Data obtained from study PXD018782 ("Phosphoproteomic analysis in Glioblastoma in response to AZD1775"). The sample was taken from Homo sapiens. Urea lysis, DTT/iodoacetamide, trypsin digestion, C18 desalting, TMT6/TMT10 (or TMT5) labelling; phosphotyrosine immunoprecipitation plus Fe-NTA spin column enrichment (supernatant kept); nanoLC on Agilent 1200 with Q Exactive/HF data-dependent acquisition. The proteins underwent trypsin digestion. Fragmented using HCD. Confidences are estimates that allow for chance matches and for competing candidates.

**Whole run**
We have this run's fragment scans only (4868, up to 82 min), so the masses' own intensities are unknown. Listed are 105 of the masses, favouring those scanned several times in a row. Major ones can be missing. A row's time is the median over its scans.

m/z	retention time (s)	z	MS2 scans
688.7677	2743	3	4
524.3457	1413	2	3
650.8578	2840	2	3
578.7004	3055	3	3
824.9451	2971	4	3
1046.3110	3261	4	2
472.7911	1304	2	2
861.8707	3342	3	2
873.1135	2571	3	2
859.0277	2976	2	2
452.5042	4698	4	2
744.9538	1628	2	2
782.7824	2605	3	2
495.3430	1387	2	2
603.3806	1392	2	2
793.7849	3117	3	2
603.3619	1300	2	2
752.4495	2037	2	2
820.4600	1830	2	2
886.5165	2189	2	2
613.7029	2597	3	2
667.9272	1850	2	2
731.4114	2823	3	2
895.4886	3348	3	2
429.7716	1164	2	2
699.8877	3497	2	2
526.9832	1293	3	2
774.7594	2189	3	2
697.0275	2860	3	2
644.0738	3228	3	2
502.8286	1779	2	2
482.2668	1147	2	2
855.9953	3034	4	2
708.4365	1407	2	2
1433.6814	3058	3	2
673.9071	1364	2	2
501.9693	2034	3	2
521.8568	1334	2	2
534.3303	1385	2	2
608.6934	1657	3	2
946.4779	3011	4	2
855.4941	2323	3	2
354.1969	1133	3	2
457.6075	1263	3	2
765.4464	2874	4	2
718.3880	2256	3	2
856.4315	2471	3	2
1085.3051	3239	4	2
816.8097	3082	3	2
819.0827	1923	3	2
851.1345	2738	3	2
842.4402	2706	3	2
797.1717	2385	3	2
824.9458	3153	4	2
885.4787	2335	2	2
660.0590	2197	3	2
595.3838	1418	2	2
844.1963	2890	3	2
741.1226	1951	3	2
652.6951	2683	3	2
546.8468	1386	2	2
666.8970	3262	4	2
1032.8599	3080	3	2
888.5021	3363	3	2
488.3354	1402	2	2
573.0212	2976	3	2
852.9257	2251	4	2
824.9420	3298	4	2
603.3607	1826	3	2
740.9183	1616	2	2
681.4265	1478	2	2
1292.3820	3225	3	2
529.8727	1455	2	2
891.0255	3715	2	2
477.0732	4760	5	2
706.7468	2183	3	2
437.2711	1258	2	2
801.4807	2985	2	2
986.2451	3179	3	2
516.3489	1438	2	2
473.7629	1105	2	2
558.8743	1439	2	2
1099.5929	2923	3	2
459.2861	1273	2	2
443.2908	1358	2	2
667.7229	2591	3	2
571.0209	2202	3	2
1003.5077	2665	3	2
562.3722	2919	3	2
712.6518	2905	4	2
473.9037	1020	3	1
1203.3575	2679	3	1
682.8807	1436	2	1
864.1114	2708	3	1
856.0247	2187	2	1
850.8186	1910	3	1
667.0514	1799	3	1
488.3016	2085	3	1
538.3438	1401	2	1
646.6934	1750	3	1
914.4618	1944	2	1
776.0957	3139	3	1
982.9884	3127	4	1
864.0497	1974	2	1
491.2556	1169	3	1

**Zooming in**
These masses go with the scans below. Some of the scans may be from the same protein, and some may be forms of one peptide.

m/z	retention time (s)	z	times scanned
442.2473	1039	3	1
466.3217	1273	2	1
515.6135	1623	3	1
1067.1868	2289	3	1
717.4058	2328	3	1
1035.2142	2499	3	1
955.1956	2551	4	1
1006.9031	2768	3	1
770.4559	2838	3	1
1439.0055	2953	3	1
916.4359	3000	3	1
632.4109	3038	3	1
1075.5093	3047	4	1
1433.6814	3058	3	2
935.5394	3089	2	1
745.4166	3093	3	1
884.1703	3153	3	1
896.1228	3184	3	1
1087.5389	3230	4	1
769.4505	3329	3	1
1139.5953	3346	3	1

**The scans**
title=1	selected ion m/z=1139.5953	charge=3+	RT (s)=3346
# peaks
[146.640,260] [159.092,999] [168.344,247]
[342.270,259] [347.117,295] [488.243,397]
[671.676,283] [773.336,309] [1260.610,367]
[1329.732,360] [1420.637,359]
Candidate peptides:
- [TMT6plex]-TDIC[Carbamidomethyl]QGALGDC[Carbamidomethyl]WLLAAIASLTLNEEILAR - 60%
Source protein: Calpain-2 catalytic subunit (CAPN2, P17655), if the peptide is right
Peak annotations:
159.092 W immonium
347.117 internal-C[Carbamidomethyl]W
1260.610 b10
1329.732 y12
1420.637 b11

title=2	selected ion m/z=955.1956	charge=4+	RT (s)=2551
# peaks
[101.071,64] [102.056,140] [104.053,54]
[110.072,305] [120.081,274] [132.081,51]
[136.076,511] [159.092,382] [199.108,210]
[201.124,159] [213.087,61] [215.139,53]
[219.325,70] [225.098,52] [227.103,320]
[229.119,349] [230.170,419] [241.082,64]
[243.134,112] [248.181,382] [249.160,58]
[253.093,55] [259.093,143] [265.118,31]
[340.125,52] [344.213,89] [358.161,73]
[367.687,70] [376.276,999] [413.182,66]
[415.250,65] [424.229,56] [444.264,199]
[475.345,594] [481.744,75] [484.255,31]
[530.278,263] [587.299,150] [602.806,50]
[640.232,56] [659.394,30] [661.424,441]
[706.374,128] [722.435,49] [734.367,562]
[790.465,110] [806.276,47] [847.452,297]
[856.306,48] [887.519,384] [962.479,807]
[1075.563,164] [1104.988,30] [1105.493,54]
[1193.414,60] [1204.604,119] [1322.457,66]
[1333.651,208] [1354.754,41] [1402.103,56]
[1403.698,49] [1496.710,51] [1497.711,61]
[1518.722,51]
Candidate peptides:
- [TMT6plex]-NADGFIDLEEYIGDMYSHDGNTDEPEWVK[TMT6plex] - 99%
Source protein: Calumenin (CALU, O43852)
Peak annotations:
102.056 E immonium
104.053 M immonium
110.072 H immonium
120.081 F immonium
136.076 Y immonium
159.092 W immonium
199.108 internal-EP-CO
201.124 internal-ID-CO
215.139 internal-LE-CO
225.098 internal-SH
227.103 internal-EP
229.119 internal-ID
230.170 cleaved tag
241.082 internal-EE-H2O
243.134 internal-LE
253.093 internal-HD
259.093 internal-EE
340.125 internal-SHD
344.213 b1
358.161 internal-DLE
376.276 y1
413.182 internal-PEW
415.250 b2
444.264 y5 2+
475.345 y2
530.278 b3
587.299 b4
661.424 y3
706.374 a5
734.367 b5
790.465 y4
847.452 b6
887.519 y5
962.479 b7
1075.563 b8
1104.988 y17 2+
1105.493 y17 2+ M+1
1204.604 b9
1333.651 b10
1403.698 y10
1496.710 b11
1497.711 b11 M+1
1518.722 y11

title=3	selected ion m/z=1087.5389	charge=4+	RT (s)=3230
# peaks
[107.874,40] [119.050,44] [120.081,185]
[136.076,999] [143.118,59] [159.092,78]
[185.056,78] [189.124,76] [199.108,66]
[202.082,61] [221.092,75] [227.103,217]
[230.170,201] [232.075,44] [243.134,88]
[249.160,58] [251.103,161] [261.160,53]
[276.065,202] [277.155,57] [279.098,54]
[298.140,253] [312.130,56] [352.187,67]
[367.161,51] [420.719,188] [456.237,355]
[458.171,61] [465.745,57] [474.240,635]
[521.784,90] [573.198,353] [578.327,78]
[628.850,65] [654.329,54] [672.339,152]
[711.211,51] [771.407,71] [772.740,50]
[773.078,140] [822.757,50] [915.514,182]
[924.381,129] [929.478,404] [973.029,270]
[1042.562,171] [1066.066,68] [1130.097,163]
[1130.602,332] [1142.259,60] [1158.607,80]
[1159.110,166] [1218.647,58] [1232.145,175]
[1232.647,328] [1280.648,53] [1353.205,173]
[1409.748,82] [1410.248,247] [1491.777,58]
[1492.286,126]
Candidate peptides:
- [TMT6plex]-EDPTVSALLTSEK[TMT6plex]DWQGFLELYLQNSPEAC[Carbamidomethyl]DYGL - 90%
Source protein: Glutathione S-transferase omega-1 (GSTO1, P78417)
Peak annotations:
120.081 F immonium
136.076 Y immonium
159.092 W immonium
189.124 y2
199.108 internal-PT
202.082 internal-NS
221.092 internal-YG
227.103 internal-PE
230.170 cleaved tag
232.075 internal-AC[Carbamidomethyl]
243.134 internal-LE
249.160 internal-LY-CO
251.103 internal-DY-CO
261.160 internal-FL
276.065 internal-C[Carbamidomethyl]D
277.155 internal-LY
279.098 internal-DY
298.140 internal-PEA
352.187 y3
458.171 internal-PEAC[Carbamidomethyl]
474.240 b2
573.198 internal-PEAC[Carbamidomethyl]D
654.329 b4-H2O
672.339 b4
771.407 b5
915.514 b13 2+
924.381 y8
929.478 b7
973.029 b14 2+
1042.562 b8
1066.066 b15 2+
1130.097 b16 2+
1130.602 b16 2+ M+1
1158.607 b17 2+
1159.110 b17 2+ M+1
1232.145 b18 2+
1232.647 b18 2+ M+1
1353.205 b20 2+
1409.748 b21 2+
1410.248 b21 2+ M+1

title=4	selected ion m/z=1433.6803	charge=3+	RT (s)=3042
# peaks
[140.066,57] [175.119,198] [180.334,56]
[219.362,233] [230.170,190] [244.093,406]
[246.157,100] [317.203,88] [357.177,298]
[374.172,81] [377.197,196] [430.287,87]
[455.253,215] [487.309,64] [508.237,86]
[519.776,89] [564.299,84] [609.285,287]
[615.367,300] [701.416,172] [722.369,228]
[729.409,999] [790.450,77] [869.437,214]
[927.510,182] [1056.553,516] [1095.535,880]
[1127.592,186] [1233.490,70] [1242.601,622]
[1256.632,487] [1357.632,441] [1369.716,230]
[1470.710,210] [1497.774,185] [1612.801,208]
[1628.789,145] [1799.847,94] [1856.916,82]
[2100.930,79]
Candidate peptides:
- [TMT6plex]-SLGQNPTEAELQDMINEVDADGNGTIDFPEFLTMMAR - 99%
Source protein: Calmodulin-1 (CALM1, P0DP23)
Peak annotations:
175.119 y1
230.170 cleaved tag
244.093 internal-QD
246.157 y2
317.203 b1
357.177 internal-LQD
374.172 internal-FPE
377.197 y3
430.287 b2
487.309 b3
508.237 y4
609.285 y5
615.367 b4
701.416 a5
722.369 y6
729.409 b5
869.437 y7
927.510 b7
1056.553 b8
1095.535 y9
1127.592 b9
1242.601 y10
1256.632 b10
1357.632 y11
1369.716 b11
1470.710 y12
1497.774 b12
1612.801 b13
1628.789 y14
1799.847 y16
1856.916 b15
2100.930 y19

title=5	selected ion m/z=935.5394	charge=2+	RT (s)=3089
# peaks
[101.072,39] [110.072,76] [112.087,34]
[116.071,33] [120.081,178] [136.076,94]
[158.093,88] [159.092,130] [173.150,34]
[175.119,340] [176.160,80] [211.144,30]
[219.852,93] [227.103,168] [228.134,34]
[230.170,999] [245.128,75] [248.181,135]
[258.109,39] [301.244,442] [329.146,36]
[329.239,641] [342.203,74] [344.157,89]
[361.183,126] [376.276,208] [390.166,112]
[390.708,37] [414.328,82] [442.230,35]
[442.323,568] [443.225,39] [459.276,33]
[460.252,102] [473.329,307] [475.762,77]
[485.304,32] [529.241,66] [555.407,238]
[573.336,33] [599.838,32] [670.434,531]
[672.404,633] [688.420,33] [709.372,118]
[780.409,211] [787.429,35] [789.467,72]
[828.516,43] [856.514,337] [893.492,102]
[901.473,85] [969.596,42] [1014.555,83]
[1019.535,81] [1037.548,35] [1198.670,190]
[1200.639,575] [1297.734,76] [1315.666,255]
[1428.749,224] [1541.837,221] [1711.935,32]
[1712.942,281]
Candidate peptides:
- [TMT6plex]-VLIDWINDVLVGER - 99%
Source protein: Alpha-parvin (PARVA, Q9NVD7)
Peak annotations:
112.087 R-NH3 immonium
158.093 y1-NH3
159.092 W immonium
175.119 y1
228.134 internal-IN
230.170 cleaved tag
301.244 a1
329.146 internal-NDV
329.239 b1
342.203 internal-LID
344.157 y3-NH3
361.183 y3
414.328 a2
442.230 internal-INDV
442.323 b2
443.225 y4-NH3
460.252 y4
529.241 internal-DWIN
555.407 b3
573.336 y5
670.434 b4
672.404 y6
787.429 y7
828.516 a5
856.514 b5
901.473 y8
969.596 b6
1014.555 y9
1198.670 b8
1200.639 y10
1297.734 b9
1315.666 y11
1428.749 y12
1541.837 y13

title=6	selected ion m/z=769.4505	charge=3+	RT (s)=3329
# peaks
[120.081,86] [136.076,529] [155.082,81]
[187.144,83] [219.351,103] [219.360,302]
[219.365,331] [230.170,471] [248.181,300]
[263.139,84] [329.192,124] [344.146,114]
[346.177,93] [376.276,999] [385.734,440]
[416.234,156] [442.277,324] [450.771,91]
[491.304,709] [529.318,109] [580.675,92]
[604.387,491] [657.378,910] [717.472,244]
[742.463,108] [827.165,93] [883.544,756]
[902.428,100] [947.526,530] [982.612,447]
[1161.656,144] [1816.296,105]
Candidate peptides:
- [TMT6plex]-ADIQLLVYTIDDLIDK[TMT6plex] - 99%
Source protein: Palmitoyl-protein thioesterase ABHD10, mitochondrial (ABHD10, Q9NUJ1)
Peak annotations:
136.076 Y immonium
230.170 cleaved tag
263.139 internal-VY
344.146 internal-IDD
376.276 y1
416.234 b2
491.304 y2
529.318 b3
604.387 y3
657.378 b4
717.472 y4
883.544 b6
947.526 y6
982.612 b7
1161.656 y8

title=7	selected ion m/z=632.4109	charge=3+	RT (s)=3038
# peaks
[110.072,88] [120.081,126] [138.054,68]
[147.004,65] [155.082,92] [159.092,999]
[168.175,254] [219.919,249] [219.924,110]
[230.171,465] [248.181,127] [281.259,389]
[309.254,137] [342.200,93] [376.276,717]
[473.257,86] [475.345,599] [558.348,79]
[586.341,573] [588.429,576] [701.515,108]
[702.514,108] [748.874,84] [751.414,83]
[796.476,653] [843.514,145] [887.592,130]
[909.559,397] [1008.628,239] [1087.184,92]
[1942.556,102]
Candidate peptides:
- [TMT6plex]-ENLPLIVWLLVK[TMT6plex] - 99%
Source protein: Dolichol-phosphate mannosyltransferase subunit 1 (DPM1, O60762)
Peak annotations:
159.092 W immonium
230.171 cleaved tag
376.276 y1
473.257 b2
475.345 y2
558.348 a3
586.341 b3
588.429 y3
701.515 y4
796.476 b5
887.592 y5
909.559 b6
1008.628 b7

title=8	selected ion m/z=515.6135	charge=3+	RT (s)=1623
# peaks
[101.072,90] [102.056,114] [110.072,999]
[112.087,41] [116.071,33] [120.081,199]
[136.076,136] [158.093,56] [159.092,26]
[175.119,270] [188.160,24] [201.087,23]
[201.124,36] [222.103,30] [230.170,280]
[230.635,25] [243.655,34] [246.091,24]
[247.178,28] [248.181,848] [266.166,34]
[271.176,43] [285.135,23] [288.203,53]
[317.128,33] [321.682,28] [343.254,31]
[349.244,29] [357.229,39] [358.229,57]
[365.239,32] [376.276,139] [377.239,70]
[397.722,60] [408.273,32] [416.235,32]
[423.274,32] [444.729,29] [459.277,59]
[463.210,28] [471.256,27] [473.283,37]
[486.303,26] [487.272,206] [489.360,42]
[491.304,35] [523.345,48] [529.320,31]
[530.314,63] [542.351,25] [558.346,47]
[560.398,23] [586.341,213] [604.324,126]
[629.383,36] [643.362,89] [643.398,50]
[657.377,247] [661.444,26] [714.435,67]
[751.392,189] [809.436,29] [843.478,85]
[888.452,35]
Candidate peptides:
- [TMT6plex]-GAEVAHFMNALR - 99%
Source protein: 5'-nucleotidase (NT5E, P21589)
Peak annotations:
102.056 E immonium
110.072 H immonium
112.087 R-NH3 immonium
120.081 F immonium
158.093 y1-NH3
175.119 y1
201.087 internal-AE
230.170 cleaved tag
246.091 internal-MN
271.176 y2-NH3
285.135 internal-HF
288.203 y2
317.128 internal-MNA
358.229 b2
397.722 b6 2+
444.729 y7 2+
459.277 a3
471.256 b7 2+
473.283 y4
487.272 b3
558.346 a4
586.341 b4
604.324 y5
629.383 a5
657.377 b5
751.392 y6
888.452 y7
Likely also present: [TMT6plex]-DALNIETAIK[TMT6plex], charge 3, m/z 515.98; its peaks: y1 376.276, b2 416.235, y2 489.360, b3 529.320, y3 560.398, b4 643.362, y4 661.444

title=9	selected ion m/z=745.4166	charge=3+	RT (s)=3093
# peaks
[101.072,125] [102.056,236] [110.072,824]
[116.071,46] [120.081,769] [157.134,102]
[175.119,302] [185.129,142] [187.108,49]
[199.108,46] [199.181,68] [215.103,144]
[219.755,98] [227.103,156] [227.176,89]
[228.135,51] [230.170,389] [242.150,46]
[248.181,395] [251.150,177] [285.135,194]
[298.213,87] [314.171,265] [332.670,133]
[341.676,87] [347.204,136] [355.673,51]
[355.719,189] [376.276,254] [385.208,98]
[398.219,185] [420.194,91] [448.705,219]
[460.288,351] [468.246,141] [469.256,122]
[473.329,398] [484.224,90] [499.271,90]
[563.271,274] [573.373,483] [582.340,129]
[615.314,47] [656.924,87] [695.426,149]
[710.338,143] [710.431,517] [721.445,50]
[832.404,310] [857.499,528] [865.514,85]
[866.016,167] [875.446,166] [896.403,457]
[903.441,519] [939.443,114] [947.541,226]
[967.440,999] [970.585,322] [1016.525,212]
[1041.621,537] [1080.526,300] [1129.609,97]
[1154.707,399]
Candidate peptides:
- [TMT6plex]-GM[Oxidation]EFEGAIIALFHLLATR - 99%
Source protein: Protein transport protein Sec61 subunit alpha isoform 1 (SEC61A1, P61619)
Peak annotations:
102.056 E immonium
110.072 H immonium
120.081 F immonium
157.134 internal-AI-CO
175.119 y1
185.129 internal-AI
199.181 internal-II-CO
227.176 internal-II
230.170 cleaved tag
242.150 internal-GAI
251.150 internal-HL
285.135 internal-FH
298.213 internal-AII
347.204 y3
355.719 y6 2+
398.219 internal-LFH
460.288 y4
469.256 internal-ALFH
499.271 b3-CH4SO
563.271 b3
573.373 y5
710.338 b4
710.431 y6
832.404 b6-CH4SO
857.499 y7
896.403 b6
903.441 b7-CH4SO
939.443 a7
967.440 b7
970.585 y8
1016.525 b8-CH4SO
1041.621 y9
1080.526 b8
1129.609 b9-CH4SO
1154.707 y10

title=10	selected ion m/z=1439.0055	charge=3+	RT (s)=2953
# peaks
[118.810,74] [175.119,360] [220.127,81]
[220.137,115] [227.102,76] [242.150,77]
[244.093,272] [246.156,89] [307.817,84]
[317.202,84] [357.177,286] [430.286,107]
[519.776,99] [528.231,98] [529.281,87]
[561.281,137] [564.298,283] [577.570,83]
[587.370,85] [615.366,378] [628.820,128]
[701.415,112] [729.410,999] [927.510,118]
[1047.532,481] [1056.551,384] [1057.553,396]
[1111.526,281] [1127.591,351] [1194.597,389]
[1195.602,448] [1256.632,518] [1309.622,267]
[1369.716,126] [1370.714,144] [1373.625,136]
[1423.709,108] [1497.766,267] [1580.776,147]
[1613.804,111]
Relative to scan 4, this peptide measures about 15.98 Da heavier. The peaks in common include scan 4's b7, b8, b9, b10, b11, b12, y1 and y2. Moved by the same mass: scan 4's y9 to 1111.526, y11 to 1373.625.
Candidate peptides:
- [TMT6plex]-SLGQNPTEAELQDMINEVDADGNGTIDFPEFLTM[Oxidation]MAR - 65%
- [TMT6plex]-SLGQNPTEAELQDMINEVDADGNGTIDFPEFLTMM[Oxidation]AR - 25%
The peaks do not settle the modification site.
Source protein: Calmodulin-1 (CALM1, P0DP23)
Peak annotations (top candidate):
175.119 y1
227.102 internal-PE
242.150 internal-LQ
244.093 internal-QD
246.156 y2
317.202 b1
357.177 internal-LQD
430.286 b2
528.231 internal-PTEAE
561.281 y5-CH4SO
587.370 a4
615.366 b4
701.415 a5
729.410 b5
927.510 b7
1047.532 y9-CH4SO
1056.551 b8
1057.553 b8 M+1
1111.526 y9
1127.591 b9
1194.597 y10-CH4SO
1195.602 y10-CH4SO M+1
1256.632 b10
1309.622 y11-CH4SO
1369.716 b11
1370.714 b11 M+1
1373.625 y11
1497.766 b12
1580.776 y14-CH4SO

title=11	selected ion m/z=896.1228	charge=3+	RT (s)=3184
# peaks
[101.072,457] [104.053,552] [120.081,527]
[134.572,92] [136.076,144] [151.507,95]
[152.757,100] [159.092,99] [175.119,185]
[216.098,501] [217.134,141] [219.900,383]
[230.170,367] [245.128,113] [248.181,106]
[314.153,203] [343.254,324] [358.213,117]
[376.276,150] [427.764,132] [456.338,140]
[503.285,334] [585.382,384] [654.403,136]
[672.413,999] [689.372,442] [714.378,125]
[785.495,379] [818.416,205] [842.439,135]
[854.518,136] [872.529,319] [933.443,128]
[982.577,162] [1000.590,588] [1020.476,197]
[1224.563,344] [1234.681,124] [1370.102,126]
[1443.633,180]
Candidate peptides:
- [TMT6plex]-LIESLSQMLSMGFSDEGGWLTR - 99%
Source protein: Sequestosome-1 (SQSTM1, Q13501)
Peak annotations:
101.072 Q immonium
104.053 M immonium
120.081 F immonium
159.092 W immonium
175.119 y1
216.098 internal-SQ
230.170 cleaved tag
343.254 b1
456.338 b2
585.382 b3
654.403 b4-H2O
672.413 b4
689.372 y6
785.495 b5
818.416 y7
854.518 b6-H2O
872.529 b6
933.443 y8
982.577 b7-H2O
1000.590 b7
1020.476 y9
1224.563 y11

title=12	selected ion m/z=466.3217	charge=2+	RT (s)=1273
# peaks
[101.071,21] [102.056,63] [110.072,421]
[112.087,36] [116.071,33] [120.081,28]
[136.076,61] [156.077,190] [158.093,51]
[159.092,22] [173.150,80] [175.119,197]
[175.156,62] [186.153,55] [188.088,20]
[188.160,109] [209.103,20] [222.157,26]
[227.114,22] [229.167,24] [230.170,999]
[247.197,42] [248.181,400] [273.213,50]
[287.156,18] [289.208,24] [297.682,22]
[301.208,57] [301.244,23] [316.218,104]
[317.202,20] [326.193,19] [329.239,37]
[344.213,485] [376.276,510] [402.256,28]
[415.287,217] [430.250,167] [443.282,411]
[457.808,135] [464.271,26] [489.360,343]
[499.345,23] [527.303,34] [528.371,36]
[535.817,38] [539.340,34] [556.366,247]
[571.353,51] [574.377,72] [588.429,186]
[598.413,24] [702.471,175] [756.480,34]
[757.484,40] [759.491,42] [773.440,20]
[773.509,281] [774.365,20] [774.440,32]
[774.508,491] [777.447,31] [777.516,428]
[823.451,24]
Candidate peptides: none found

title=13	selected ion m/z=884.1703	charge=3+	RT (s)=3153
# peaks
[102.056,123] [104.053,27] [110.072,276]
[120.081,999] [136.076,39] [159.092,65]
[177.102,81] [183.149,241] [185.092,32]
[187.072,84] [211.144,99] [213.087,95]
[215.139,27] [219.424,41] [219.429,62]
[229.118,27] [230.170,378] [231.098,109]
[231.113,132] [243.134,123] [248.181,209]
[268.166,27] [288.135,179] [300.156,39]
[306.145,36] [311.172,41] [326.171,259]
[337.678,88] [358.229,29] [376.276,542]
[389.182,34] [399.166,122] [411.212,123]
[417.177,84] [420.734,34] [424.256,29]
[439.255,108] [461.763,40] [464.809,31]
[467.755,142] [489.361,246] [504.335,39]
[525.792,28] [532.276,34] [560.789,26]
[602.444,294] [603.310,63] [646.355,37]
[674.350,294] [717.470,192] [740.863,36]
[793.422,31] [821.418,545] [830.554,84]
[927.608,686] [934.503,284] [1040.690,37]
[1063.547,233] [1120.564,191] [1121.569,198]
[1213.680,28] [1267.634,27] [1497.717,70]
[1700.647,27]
Candidate peptides:
- [TMT6plex]-QMNAFLEGFTELLPIDLIK[TMT6plex] - 99%
Source protein: E3 ubiquitin-protein ligase NEDD4-like (NEDD4L, Q96PU5)
Peak annotations:
102.056 E immonium
104.053 M immonium
120.081 F immonium
183.149 internal-LP-CO
187.072 internal-EG
211.144 internal-LP
213.087 internal-TE-H2O
215.139 internal-LE-CO
229.118 internal-ID
230.170 cleaved tag
231.098 internal-TE
243.134 internal-LE
288.135 internal-GFT-H2O
300.156 internal-LEG
306.145 internal-GFT
326.171 internal-PID
358.229 b1
376.276 y1
439.255 internal-LPID
489.361 y2
602.444 y3
603.310 b3
646.355 a4
674.350 b4
717.470 y4
793.422 a5
821.418 b5
830.554 y5
927.608 y6
934.503 b6
1040.690 y7
1063.547 b7
1120.564 b8
1121.569 b8 M+1
1267.634 b9
1497.717 b11

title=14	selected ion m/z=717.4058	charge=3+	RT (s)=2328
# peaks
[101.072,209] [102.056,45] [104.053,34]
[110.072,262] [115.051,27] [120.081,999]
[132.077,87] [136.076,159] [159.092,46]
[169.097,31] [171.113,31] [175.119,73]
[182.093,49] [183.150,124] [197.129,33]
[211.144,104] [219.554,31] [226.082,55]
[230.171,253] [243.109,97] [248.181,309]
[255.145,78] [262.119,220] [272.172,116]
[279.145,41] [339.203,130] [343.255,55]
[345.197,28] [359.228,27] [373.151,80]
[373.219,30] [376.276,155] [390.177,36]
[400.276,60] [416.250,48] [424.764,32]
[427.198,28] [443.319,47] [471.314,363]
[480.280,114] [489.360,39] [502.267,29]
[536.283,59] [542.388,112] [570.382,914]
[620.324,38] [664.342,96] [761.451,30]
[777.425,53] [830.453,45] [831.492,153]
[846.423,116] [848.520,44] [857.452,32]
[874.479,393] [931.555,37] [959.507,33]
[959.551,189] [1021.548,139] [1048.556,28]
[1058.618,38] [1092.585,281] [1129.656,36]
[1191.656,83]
Candidate peptides:
- [TMT6plex]-LGAVFNQVAFPLQYTPR - 99%
Source protein: Splicing factor 3B subunit 3 (SF3B3, Q15393)
Peak annotations:
101.072 Q immonium
120.081 F immonium
136.076 Y immonium
171.113 internal-AV
175.119 y1
183.150 internal-PL-CO
211.144 internal-PL
230.171 cleaved tag
243.109 internal-NQ
255.145 y2-NH3
262.119 internal-FN
272.172 y2
339.203 internal-PLQ
343.255 b1
373.219 y3
390.177 internal-FNQ
400.276 b2
443.319 a3
471.314 b3
502.267 y8-H2O 2+
536.283 y4
542.388 a4
570.382 b4
664.342 y5
777.425 y6
831.492 b6
857.452 y7-NH3
874.479 y7
931.555 a7
959.551 b7
1021.548 y8
1058.618 b8
1092.585 y9
1129.656 b9
1191.656 y10

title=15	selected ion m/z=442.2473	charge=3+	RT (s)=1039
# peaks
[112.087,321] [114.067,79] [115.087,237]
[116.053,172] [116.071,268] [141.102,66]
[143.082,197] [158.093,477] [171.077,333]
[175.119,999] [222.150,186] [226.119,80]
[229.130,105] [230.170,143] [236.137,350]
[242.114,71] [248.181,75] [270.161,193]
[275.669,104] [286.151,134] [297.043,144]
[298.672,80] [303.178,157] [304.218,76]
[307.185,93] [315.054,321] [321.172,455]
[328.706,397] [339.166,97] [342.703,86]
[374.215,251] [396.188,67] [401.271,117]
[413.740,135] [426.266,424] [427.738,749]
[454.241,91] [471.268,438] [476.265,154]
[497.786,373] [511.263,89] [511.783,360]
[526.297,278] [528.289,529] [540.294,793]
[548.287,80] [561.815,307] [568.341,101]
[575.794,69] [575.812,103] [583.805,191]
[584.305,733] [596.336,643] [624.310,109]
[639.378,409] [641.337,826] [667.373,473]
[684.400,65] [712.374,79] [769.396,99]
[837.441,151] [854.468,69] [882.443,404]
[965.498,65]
Candidate peptides:
- [TMT6plex]-EGAGPRGAGPAR - 60%
Source protein: Scavenger receptor class F member 2 (SCARF2, Q96GP6), if the peptide is right
Peak annotations:
112.087 R-NH3 immonium
158.093 y1-NH3
175.119 y1
226.119 internal-AGP
229.130 y2-NH3
230.170 cleaved tag
236.137 y5 2+
427.738 b7 2+
454.241 y5-NH3
471.268 y5
511.263 y6-NH3
528.289 y6
540.294 b10 2+
575.812 b11 2+
837.441 b7-NH3
854.468 b7
965.498 b9-NH3

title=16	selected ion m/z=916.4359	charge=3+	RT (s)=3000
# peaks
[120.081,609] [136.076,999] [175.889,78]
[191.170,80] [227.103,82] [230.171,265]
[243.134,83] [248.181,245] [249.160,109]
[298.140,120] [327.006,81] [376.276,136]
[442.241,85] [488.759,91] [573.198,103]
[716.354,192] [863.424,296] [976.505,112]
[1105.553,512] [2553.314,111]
Candidate peptides:
- [TMT6plex]-DWQGFLELYLQNSPEAC[Carbamidomethyl]DYGL - 60%
Source protein: Glutathione S-transferase omega-1 (GSTO1, P78417), if the peptide is right
Peak annotations:
120.081 F immonium
136.076 Y immonium
227.103 internal-PE
230.171 cleaved tag
243.134 internal-LE
298.140 internal-PEA
573.198 internal-PEAC[Carbamidomethyl]D
716.354 b4
863.424 b5
976.505 b6
1105.553 b7

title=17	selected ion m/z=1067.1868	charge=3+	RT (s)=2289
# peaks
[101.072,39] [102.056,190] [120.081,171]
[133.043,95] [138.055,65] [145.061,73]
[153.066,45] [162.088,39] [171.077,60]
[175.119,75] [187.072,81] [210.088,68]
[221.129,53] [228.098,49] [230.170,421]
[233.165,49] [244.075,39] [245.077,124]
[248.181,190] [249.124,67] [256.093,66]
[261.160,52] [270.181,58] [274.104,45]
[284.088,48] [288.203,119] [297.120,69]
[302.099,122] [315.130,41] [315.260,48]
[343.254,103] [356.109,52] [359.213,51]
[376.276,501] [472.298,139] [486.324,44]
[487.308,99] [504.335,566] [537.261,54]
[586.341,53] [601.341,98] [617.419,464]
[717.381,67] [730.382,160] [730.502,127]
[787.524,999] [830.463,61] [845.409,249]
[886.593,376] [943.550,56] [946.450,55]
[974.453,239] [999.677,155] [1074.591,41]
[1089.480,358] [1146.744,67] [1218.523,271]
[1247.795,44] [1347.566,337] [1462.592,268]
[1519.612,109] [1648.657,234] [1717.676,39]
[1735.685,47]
Candidate peptides:
- [TMT6plex]-LEEEDEDEEDGESGC[Carbamidomethyl]TFLVGLIQK[TMT6plex] - 99%
Source protein: Calpain-2 catalytic subunit (CAPN2, P17655)
Peak annotations:
101.072 Q immonium
102.056 E immonium
120.081 F immonium
133.043 C(cam) immonium
145.061 internal-SG
187.072 internal-GE
221.129 internal-TF-CO
230.170 cleaved tag
233.165 internal-FL-CO
245.077 internal-ED
249.124 internal-TF
256.093 internal-GES-H2O
261.160 internal-FL
270.181 internal-LVG
274.104 internal-GES
284.088 internal-EDG-H2O
302.099 internal-EDG
315.260 a1
343.254 b1
376.276 y1
472.298 b2
486.324 y2-H2O
487.308 y2-NH3
504.335 y2
601.341 b3
617.419 y3
730.382 b4
730.502 y4
787.524 y5
845.409 b5
886.593 y6
974.453 b6
999.677 y7
1089.480 b7
1146.744 y8
1218.523 b8
1247.795 y9
1347.566 b9
1462.592 b10
1519.612 b11
1648.657 b12
1717.676 b13-H2O
1735.685 b13

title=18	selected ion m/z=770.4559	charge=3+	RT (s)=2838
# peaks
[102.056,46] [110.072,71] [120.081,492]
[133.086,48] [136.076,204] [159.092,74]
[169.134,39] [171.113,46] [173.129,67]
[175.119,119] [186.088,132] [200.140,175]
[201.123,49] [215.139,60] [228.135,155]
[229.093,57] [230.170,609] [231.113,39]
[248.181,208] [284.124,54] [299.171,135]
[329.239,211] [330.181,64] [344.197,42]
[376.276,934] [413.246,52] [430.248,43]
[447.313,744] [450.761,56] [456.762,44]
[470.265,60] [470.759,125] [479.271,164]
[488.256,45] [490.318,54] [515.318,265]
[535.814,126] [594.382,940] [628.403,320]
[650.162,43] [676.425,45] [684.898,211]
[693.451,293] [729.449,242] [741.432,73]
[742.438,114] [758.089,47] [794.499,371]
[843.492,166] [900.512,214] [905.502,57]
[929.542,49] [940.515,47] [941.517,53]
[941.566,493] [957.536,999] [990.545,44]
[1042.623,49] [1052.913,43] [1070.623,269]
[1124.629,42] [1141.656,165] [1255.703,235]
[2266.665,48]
Candidate peptides:
- [TMT6plex]-VWITNGGLANIFTVFAK[TMT6plex] - 99%
Source protein: Complex I assembly factor ACAD9, mitochondrial (ACAD9, Q9H845)
Peak annotations:
120.081 F immonium
159.092 W immonium
171.113 internal-GL
173.129 internal-TV-CO
186.088 internal-AN
200.140 internal-NI-CO
201.123 internal-TV
215.139 internal-IT
228.135 internal-NI
229.093 internal-NGG
230.170 cleaved tag
299.171 internal-LAN
329.239 b1
376.276 y1
447.313 y2
515.318 b2
594.382 y3
628.403 b3
676.425 y4-NH3
693.451 y4
729.449 b4
794.499 y5
843.492 b5
900.512 b6
929.542 a7
940.515 b7-NH3
941.517 b7-NH3 M+1
941.566 y6
957.536 b7
1042.623 a8
1070.623 b8
1124.629 b9-NH3
1141.656 b9
1255.703 b10

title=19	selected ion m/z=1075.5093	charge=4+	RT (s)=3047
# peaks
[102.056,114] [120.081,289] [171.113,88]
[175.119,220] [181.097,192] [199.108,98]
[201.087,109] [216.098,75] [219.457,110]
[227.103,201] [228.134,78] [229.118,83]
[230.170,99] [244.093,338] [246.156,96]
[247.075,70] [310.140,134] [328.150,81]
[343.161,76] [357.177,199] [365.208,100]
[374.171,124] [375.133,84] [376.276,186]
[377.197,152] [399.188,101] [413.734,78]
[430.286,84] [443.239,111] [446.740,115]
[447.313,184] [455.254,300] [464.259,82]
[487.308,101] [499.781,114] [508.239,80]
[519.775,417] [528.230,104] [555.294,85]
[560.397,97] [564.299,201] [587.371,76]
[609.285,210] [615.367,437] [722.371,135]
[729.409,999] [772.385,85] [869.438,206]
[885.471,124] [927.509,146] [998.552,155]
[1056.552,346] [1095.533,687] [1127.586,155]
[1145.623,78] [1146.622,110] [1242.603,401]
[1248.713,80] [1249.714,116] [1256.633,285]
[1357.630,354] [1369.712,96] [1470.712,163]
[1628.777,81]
The same neutral mass as scan 4, at another charge and at about the same time. The peaks in common include that scan's y5, y6, y7, y9, y10, y11, y12 and y14.
Candidate peptides:
- [TMT6plex]-SLGQNPTEAELQDMINEVDADGNGTIDFPEFLTMMAR - 99%
Source protein: Calmodulin-1 (CALM1, P0DP23)
Peak annotations:
102.056 E immonium
120.081 F immonium
171.113 internal-LG
175.119 y1
181.097 internal-PT-H2O
199.108 internal-PT
201.087 internal-EA
216.098 internal-QD-CO
227.103 internal-PE
228.134 internal-IN
229.118 internal-EV
230.170 cleaved tag
244.093 internal-QD
246.156 y2
247.075 internal-DM
310.140 internal-PTE-H2O
328.150 internal-PTE
343.161 internal-NEV
357.177 internal-LQD
374.171 internal-FPE
375.133 internal-QDM
377.197 y3
399.188 internal-PTEA
430.286 b2
487.308 b3
508.239 y4
528.230 internal-PTEAE
587.371 a4
609.285 y5
615.367 b4
722.371 y6
729.409 b5
869.438 y7
927.509 b7
1056.552 b8
1095.533 y9
1127.586 b9
1242.603 y10
1256.633 b10
1357.630 y11
1369.712 b11
1470.712 y12
1628.777 y14
Likely also present: [TMT6plex]-C[Carbamidomethyl]GPIDLLFVLDSSESIGLQNFEIAK[TMT6plex], charge 3, m/z 1075.25; its peaks: y1 376.276, y2 447.313, y3 560.397, b5 772.385, b6 885.471, b7 998.552, b8 1145.623, y9 1248.713

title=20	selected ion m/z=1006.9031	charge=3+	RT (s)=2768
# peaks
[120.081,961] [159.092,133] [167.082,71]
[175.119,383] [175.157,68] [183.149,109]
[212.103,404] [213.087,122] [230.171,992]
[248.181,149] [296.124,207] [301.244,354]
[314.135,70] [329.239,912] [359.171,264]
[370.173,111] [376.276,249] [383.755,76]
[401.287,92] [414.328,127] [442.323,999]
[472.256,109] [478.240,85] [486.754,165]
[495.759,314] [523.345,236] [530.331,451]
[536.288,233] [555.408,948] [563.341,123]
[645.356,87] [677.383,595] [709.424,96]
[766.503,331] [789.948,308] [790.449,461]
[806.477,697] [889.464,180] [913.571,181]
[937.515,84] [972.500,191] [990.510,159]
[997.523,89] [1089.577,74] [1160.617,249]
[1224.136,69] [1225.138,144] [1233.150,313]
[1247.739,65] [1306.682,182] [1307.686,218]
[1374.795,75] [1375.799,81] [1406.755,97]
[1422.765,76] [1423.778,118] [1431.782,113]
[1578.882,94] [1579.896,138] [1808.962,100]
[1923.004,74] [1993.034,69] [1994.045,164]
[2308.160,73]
Candidate peptides:
- [TMT6plex]-VILPNFLANGGDGFQMIK[TMT6plex]DELLR - 99%
Source protein: 5'-nucleotidase (NT5E, P21589)
Peak annotations:
120.081 F immonium
175.119 y1
212.103 internal-PN
230.171 cleaved tag
301.244 a1
329.239 b1
359.171 internal-PNF
401.287 y3
414.328 a2
442.323 b2
472.256 internal-LPNF
530.331 y4
555.408 b3
645.356 y5
766.503 b5
789.948 y11 2+
790.449 y11 2+ M+1
913.571 b6
1224.136 y20-NH3 2+
1374.795 y9
1375.799 y9 M+1
1423.778 b12-NH3
1578.882 y11
1579.896 y11 M+1
1993.034 y16

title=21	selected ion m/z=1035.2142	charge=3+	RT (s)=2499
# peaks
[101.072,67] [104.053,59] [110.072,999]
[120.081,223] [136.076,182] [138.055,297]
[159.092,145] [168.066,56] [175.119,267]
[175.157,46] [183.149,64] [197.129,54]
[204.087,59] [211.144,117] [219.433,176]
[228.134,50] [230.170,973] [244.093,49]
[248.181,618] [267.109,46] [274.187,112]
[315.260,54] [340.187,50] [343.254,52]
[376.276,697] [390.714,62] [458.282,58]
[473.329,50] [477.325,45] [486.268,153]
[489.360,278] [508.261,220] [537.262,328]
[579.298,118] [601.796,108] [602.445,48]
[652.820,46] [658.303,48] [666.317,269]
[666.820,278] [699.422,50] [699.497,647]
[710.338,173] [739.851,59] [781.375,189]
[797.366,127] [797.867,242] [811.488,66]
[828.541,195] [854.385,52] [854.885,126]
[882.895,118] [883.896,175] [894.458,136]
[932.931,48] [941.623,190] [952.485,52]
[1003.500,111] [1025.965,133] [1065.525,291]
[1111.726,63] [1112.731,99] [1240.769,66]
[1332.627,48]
Candidate peptides:
- [TMT6plex]-YDAMALGNHEFDNGVEGLIEPLLK[TMT6plex] - 99%
Source protein: 5'-nucleotidase (NT5E, P21589)
Peak annotations:
104.053 M immonium
110.072 H immonium
120.081 F immonium
136.076 Y immonium
183.149 internal-PL-CO
211.144 internal-PL
230.170 cleaved tag
267.109 internal-HE
340.187 internal-IEP
376.276 y1
489.360 y2
508.261 b2
579.298 b3
601.796 b9 2+
602.445 y3
666.317 b10 2+
666.820 b10 2+ M+1
699.497 y4
710.338 b4
739.851 b11 2+
781.375 b5
797.366 b12 2+
797.867 b12 2+ M+1
828.541 y5
854.385 b13 2+
882.895 b14 2+
894.458 b6
941.623 y6
1065.525 b8
1111.726 y8
1240.769 y9

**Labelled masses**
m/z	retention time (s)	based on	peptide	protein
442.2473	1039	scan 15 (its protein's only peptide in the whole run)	[TMT6plex]-EGAGPRGAGPAR (uncertain)	SCARF2, if the peptide is right (rests on one peptide)
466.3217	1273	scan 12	unlabelled	-
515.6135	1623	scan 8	[TMT6plex]-GAEVAHFMNALR	NT5E
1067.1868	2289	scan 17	[TMT6plex]-LEEEDEDEEDGESGC[Carbamidomethyl]TFLVGLIQK[TMT6plex]	CAPN2
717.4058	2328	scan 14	[TMT6plex]-LGAVFNQVAFPLQYTPR	SF3B3
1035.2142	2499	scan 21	[TMT6plex]-YDAMALGNHEFDNGVEGLIEPLLK[TMT6plex]	NT5E
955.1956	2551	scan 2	[TMT6plex]-NADGFIDLEEYIGDMYSHDGNTDEPEWVK[TMT6plex]	CALU
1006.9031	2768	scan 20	[TMT6plex]-VILPNFLANGGDGFQMIK[TMT6plex]DELLR	NT5E
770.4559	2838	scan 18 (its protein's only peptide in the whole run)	[TMT6plex]-VWITNGGLANIFTVFAK[TMT6plex]	ACAD9 (rests on one peptide)
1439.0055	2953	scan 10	[TMT6plex]-SLGQNPTEAELQDMINEVDADGNGTIDFPEFLTM[Oxidation]MAR (site uncertain)	CALM1
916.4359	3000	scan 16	[TMT6plex]-DWQGFLELYLQNSPEAC[Carbamidomethyl]DYGL (uncertain)	GSTO1, if the peptide is right
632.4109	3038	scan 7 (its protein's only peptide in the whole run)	[TMT6plex]-ENLPLIVWLLVK[TMT6plex]	DPM1 (rests on one peptide)
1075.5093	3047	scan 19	[TMT6plex]-SLGQNPTEAELQDMINEVDADGNGTIDFPEFLTMMAR	CALM1
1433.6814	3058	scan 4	[TMT6plex]-SLGQNPTEAELQDMINEVDADGNGTIDFPEFLTMMAR	CALM1
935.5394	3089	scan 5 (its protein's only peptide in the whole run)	[TMT6plex]-VLIDWINDVLVGER	PARVA (rests on one peptide)
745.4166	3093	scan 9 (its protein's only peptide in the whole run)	[TMT6plex]-GM[Oxidation]EFEGAIIALFHLLATR	SEC61A1 (rests on one peptide)
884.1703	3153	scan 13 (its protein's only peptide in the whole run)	[TMT6plex]-QMNAFLEGFTELLPIDLIK[TMT6plex]	NEDD4L (rests on one peptide)
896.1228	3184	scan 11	[TMT6plex]-LIESLSQMLSMGFSDEGGWLTR	SQSTM1
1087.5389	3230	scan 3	[TMT6plex]-EDPTVSALLTSEK[TMT6plex]DWQGFLELYLQNSPEAC[Carbamidomethyl]DYGL	GSTO1
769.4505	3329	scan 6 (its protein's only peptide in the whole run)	[TMT6plex]-ADIQLLVYTIDDLIDK[TMT6plex]	ABHD10 (rests on one peptide)
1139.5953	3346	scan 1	[TMT6plex]-TDIC[Carbamidomethyl]QGALGDC[Carbamidomethyl]WLLAAIASLTLNEEILAR (uncertain)	CAPN2, if the peptide is right

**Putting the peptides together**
- Scans 8, 20 and 21: 3 peptides of 5'-nucleotidase (NT5E, P21589). These scans cover residues 98-133 and 495-517 of its 574 residues.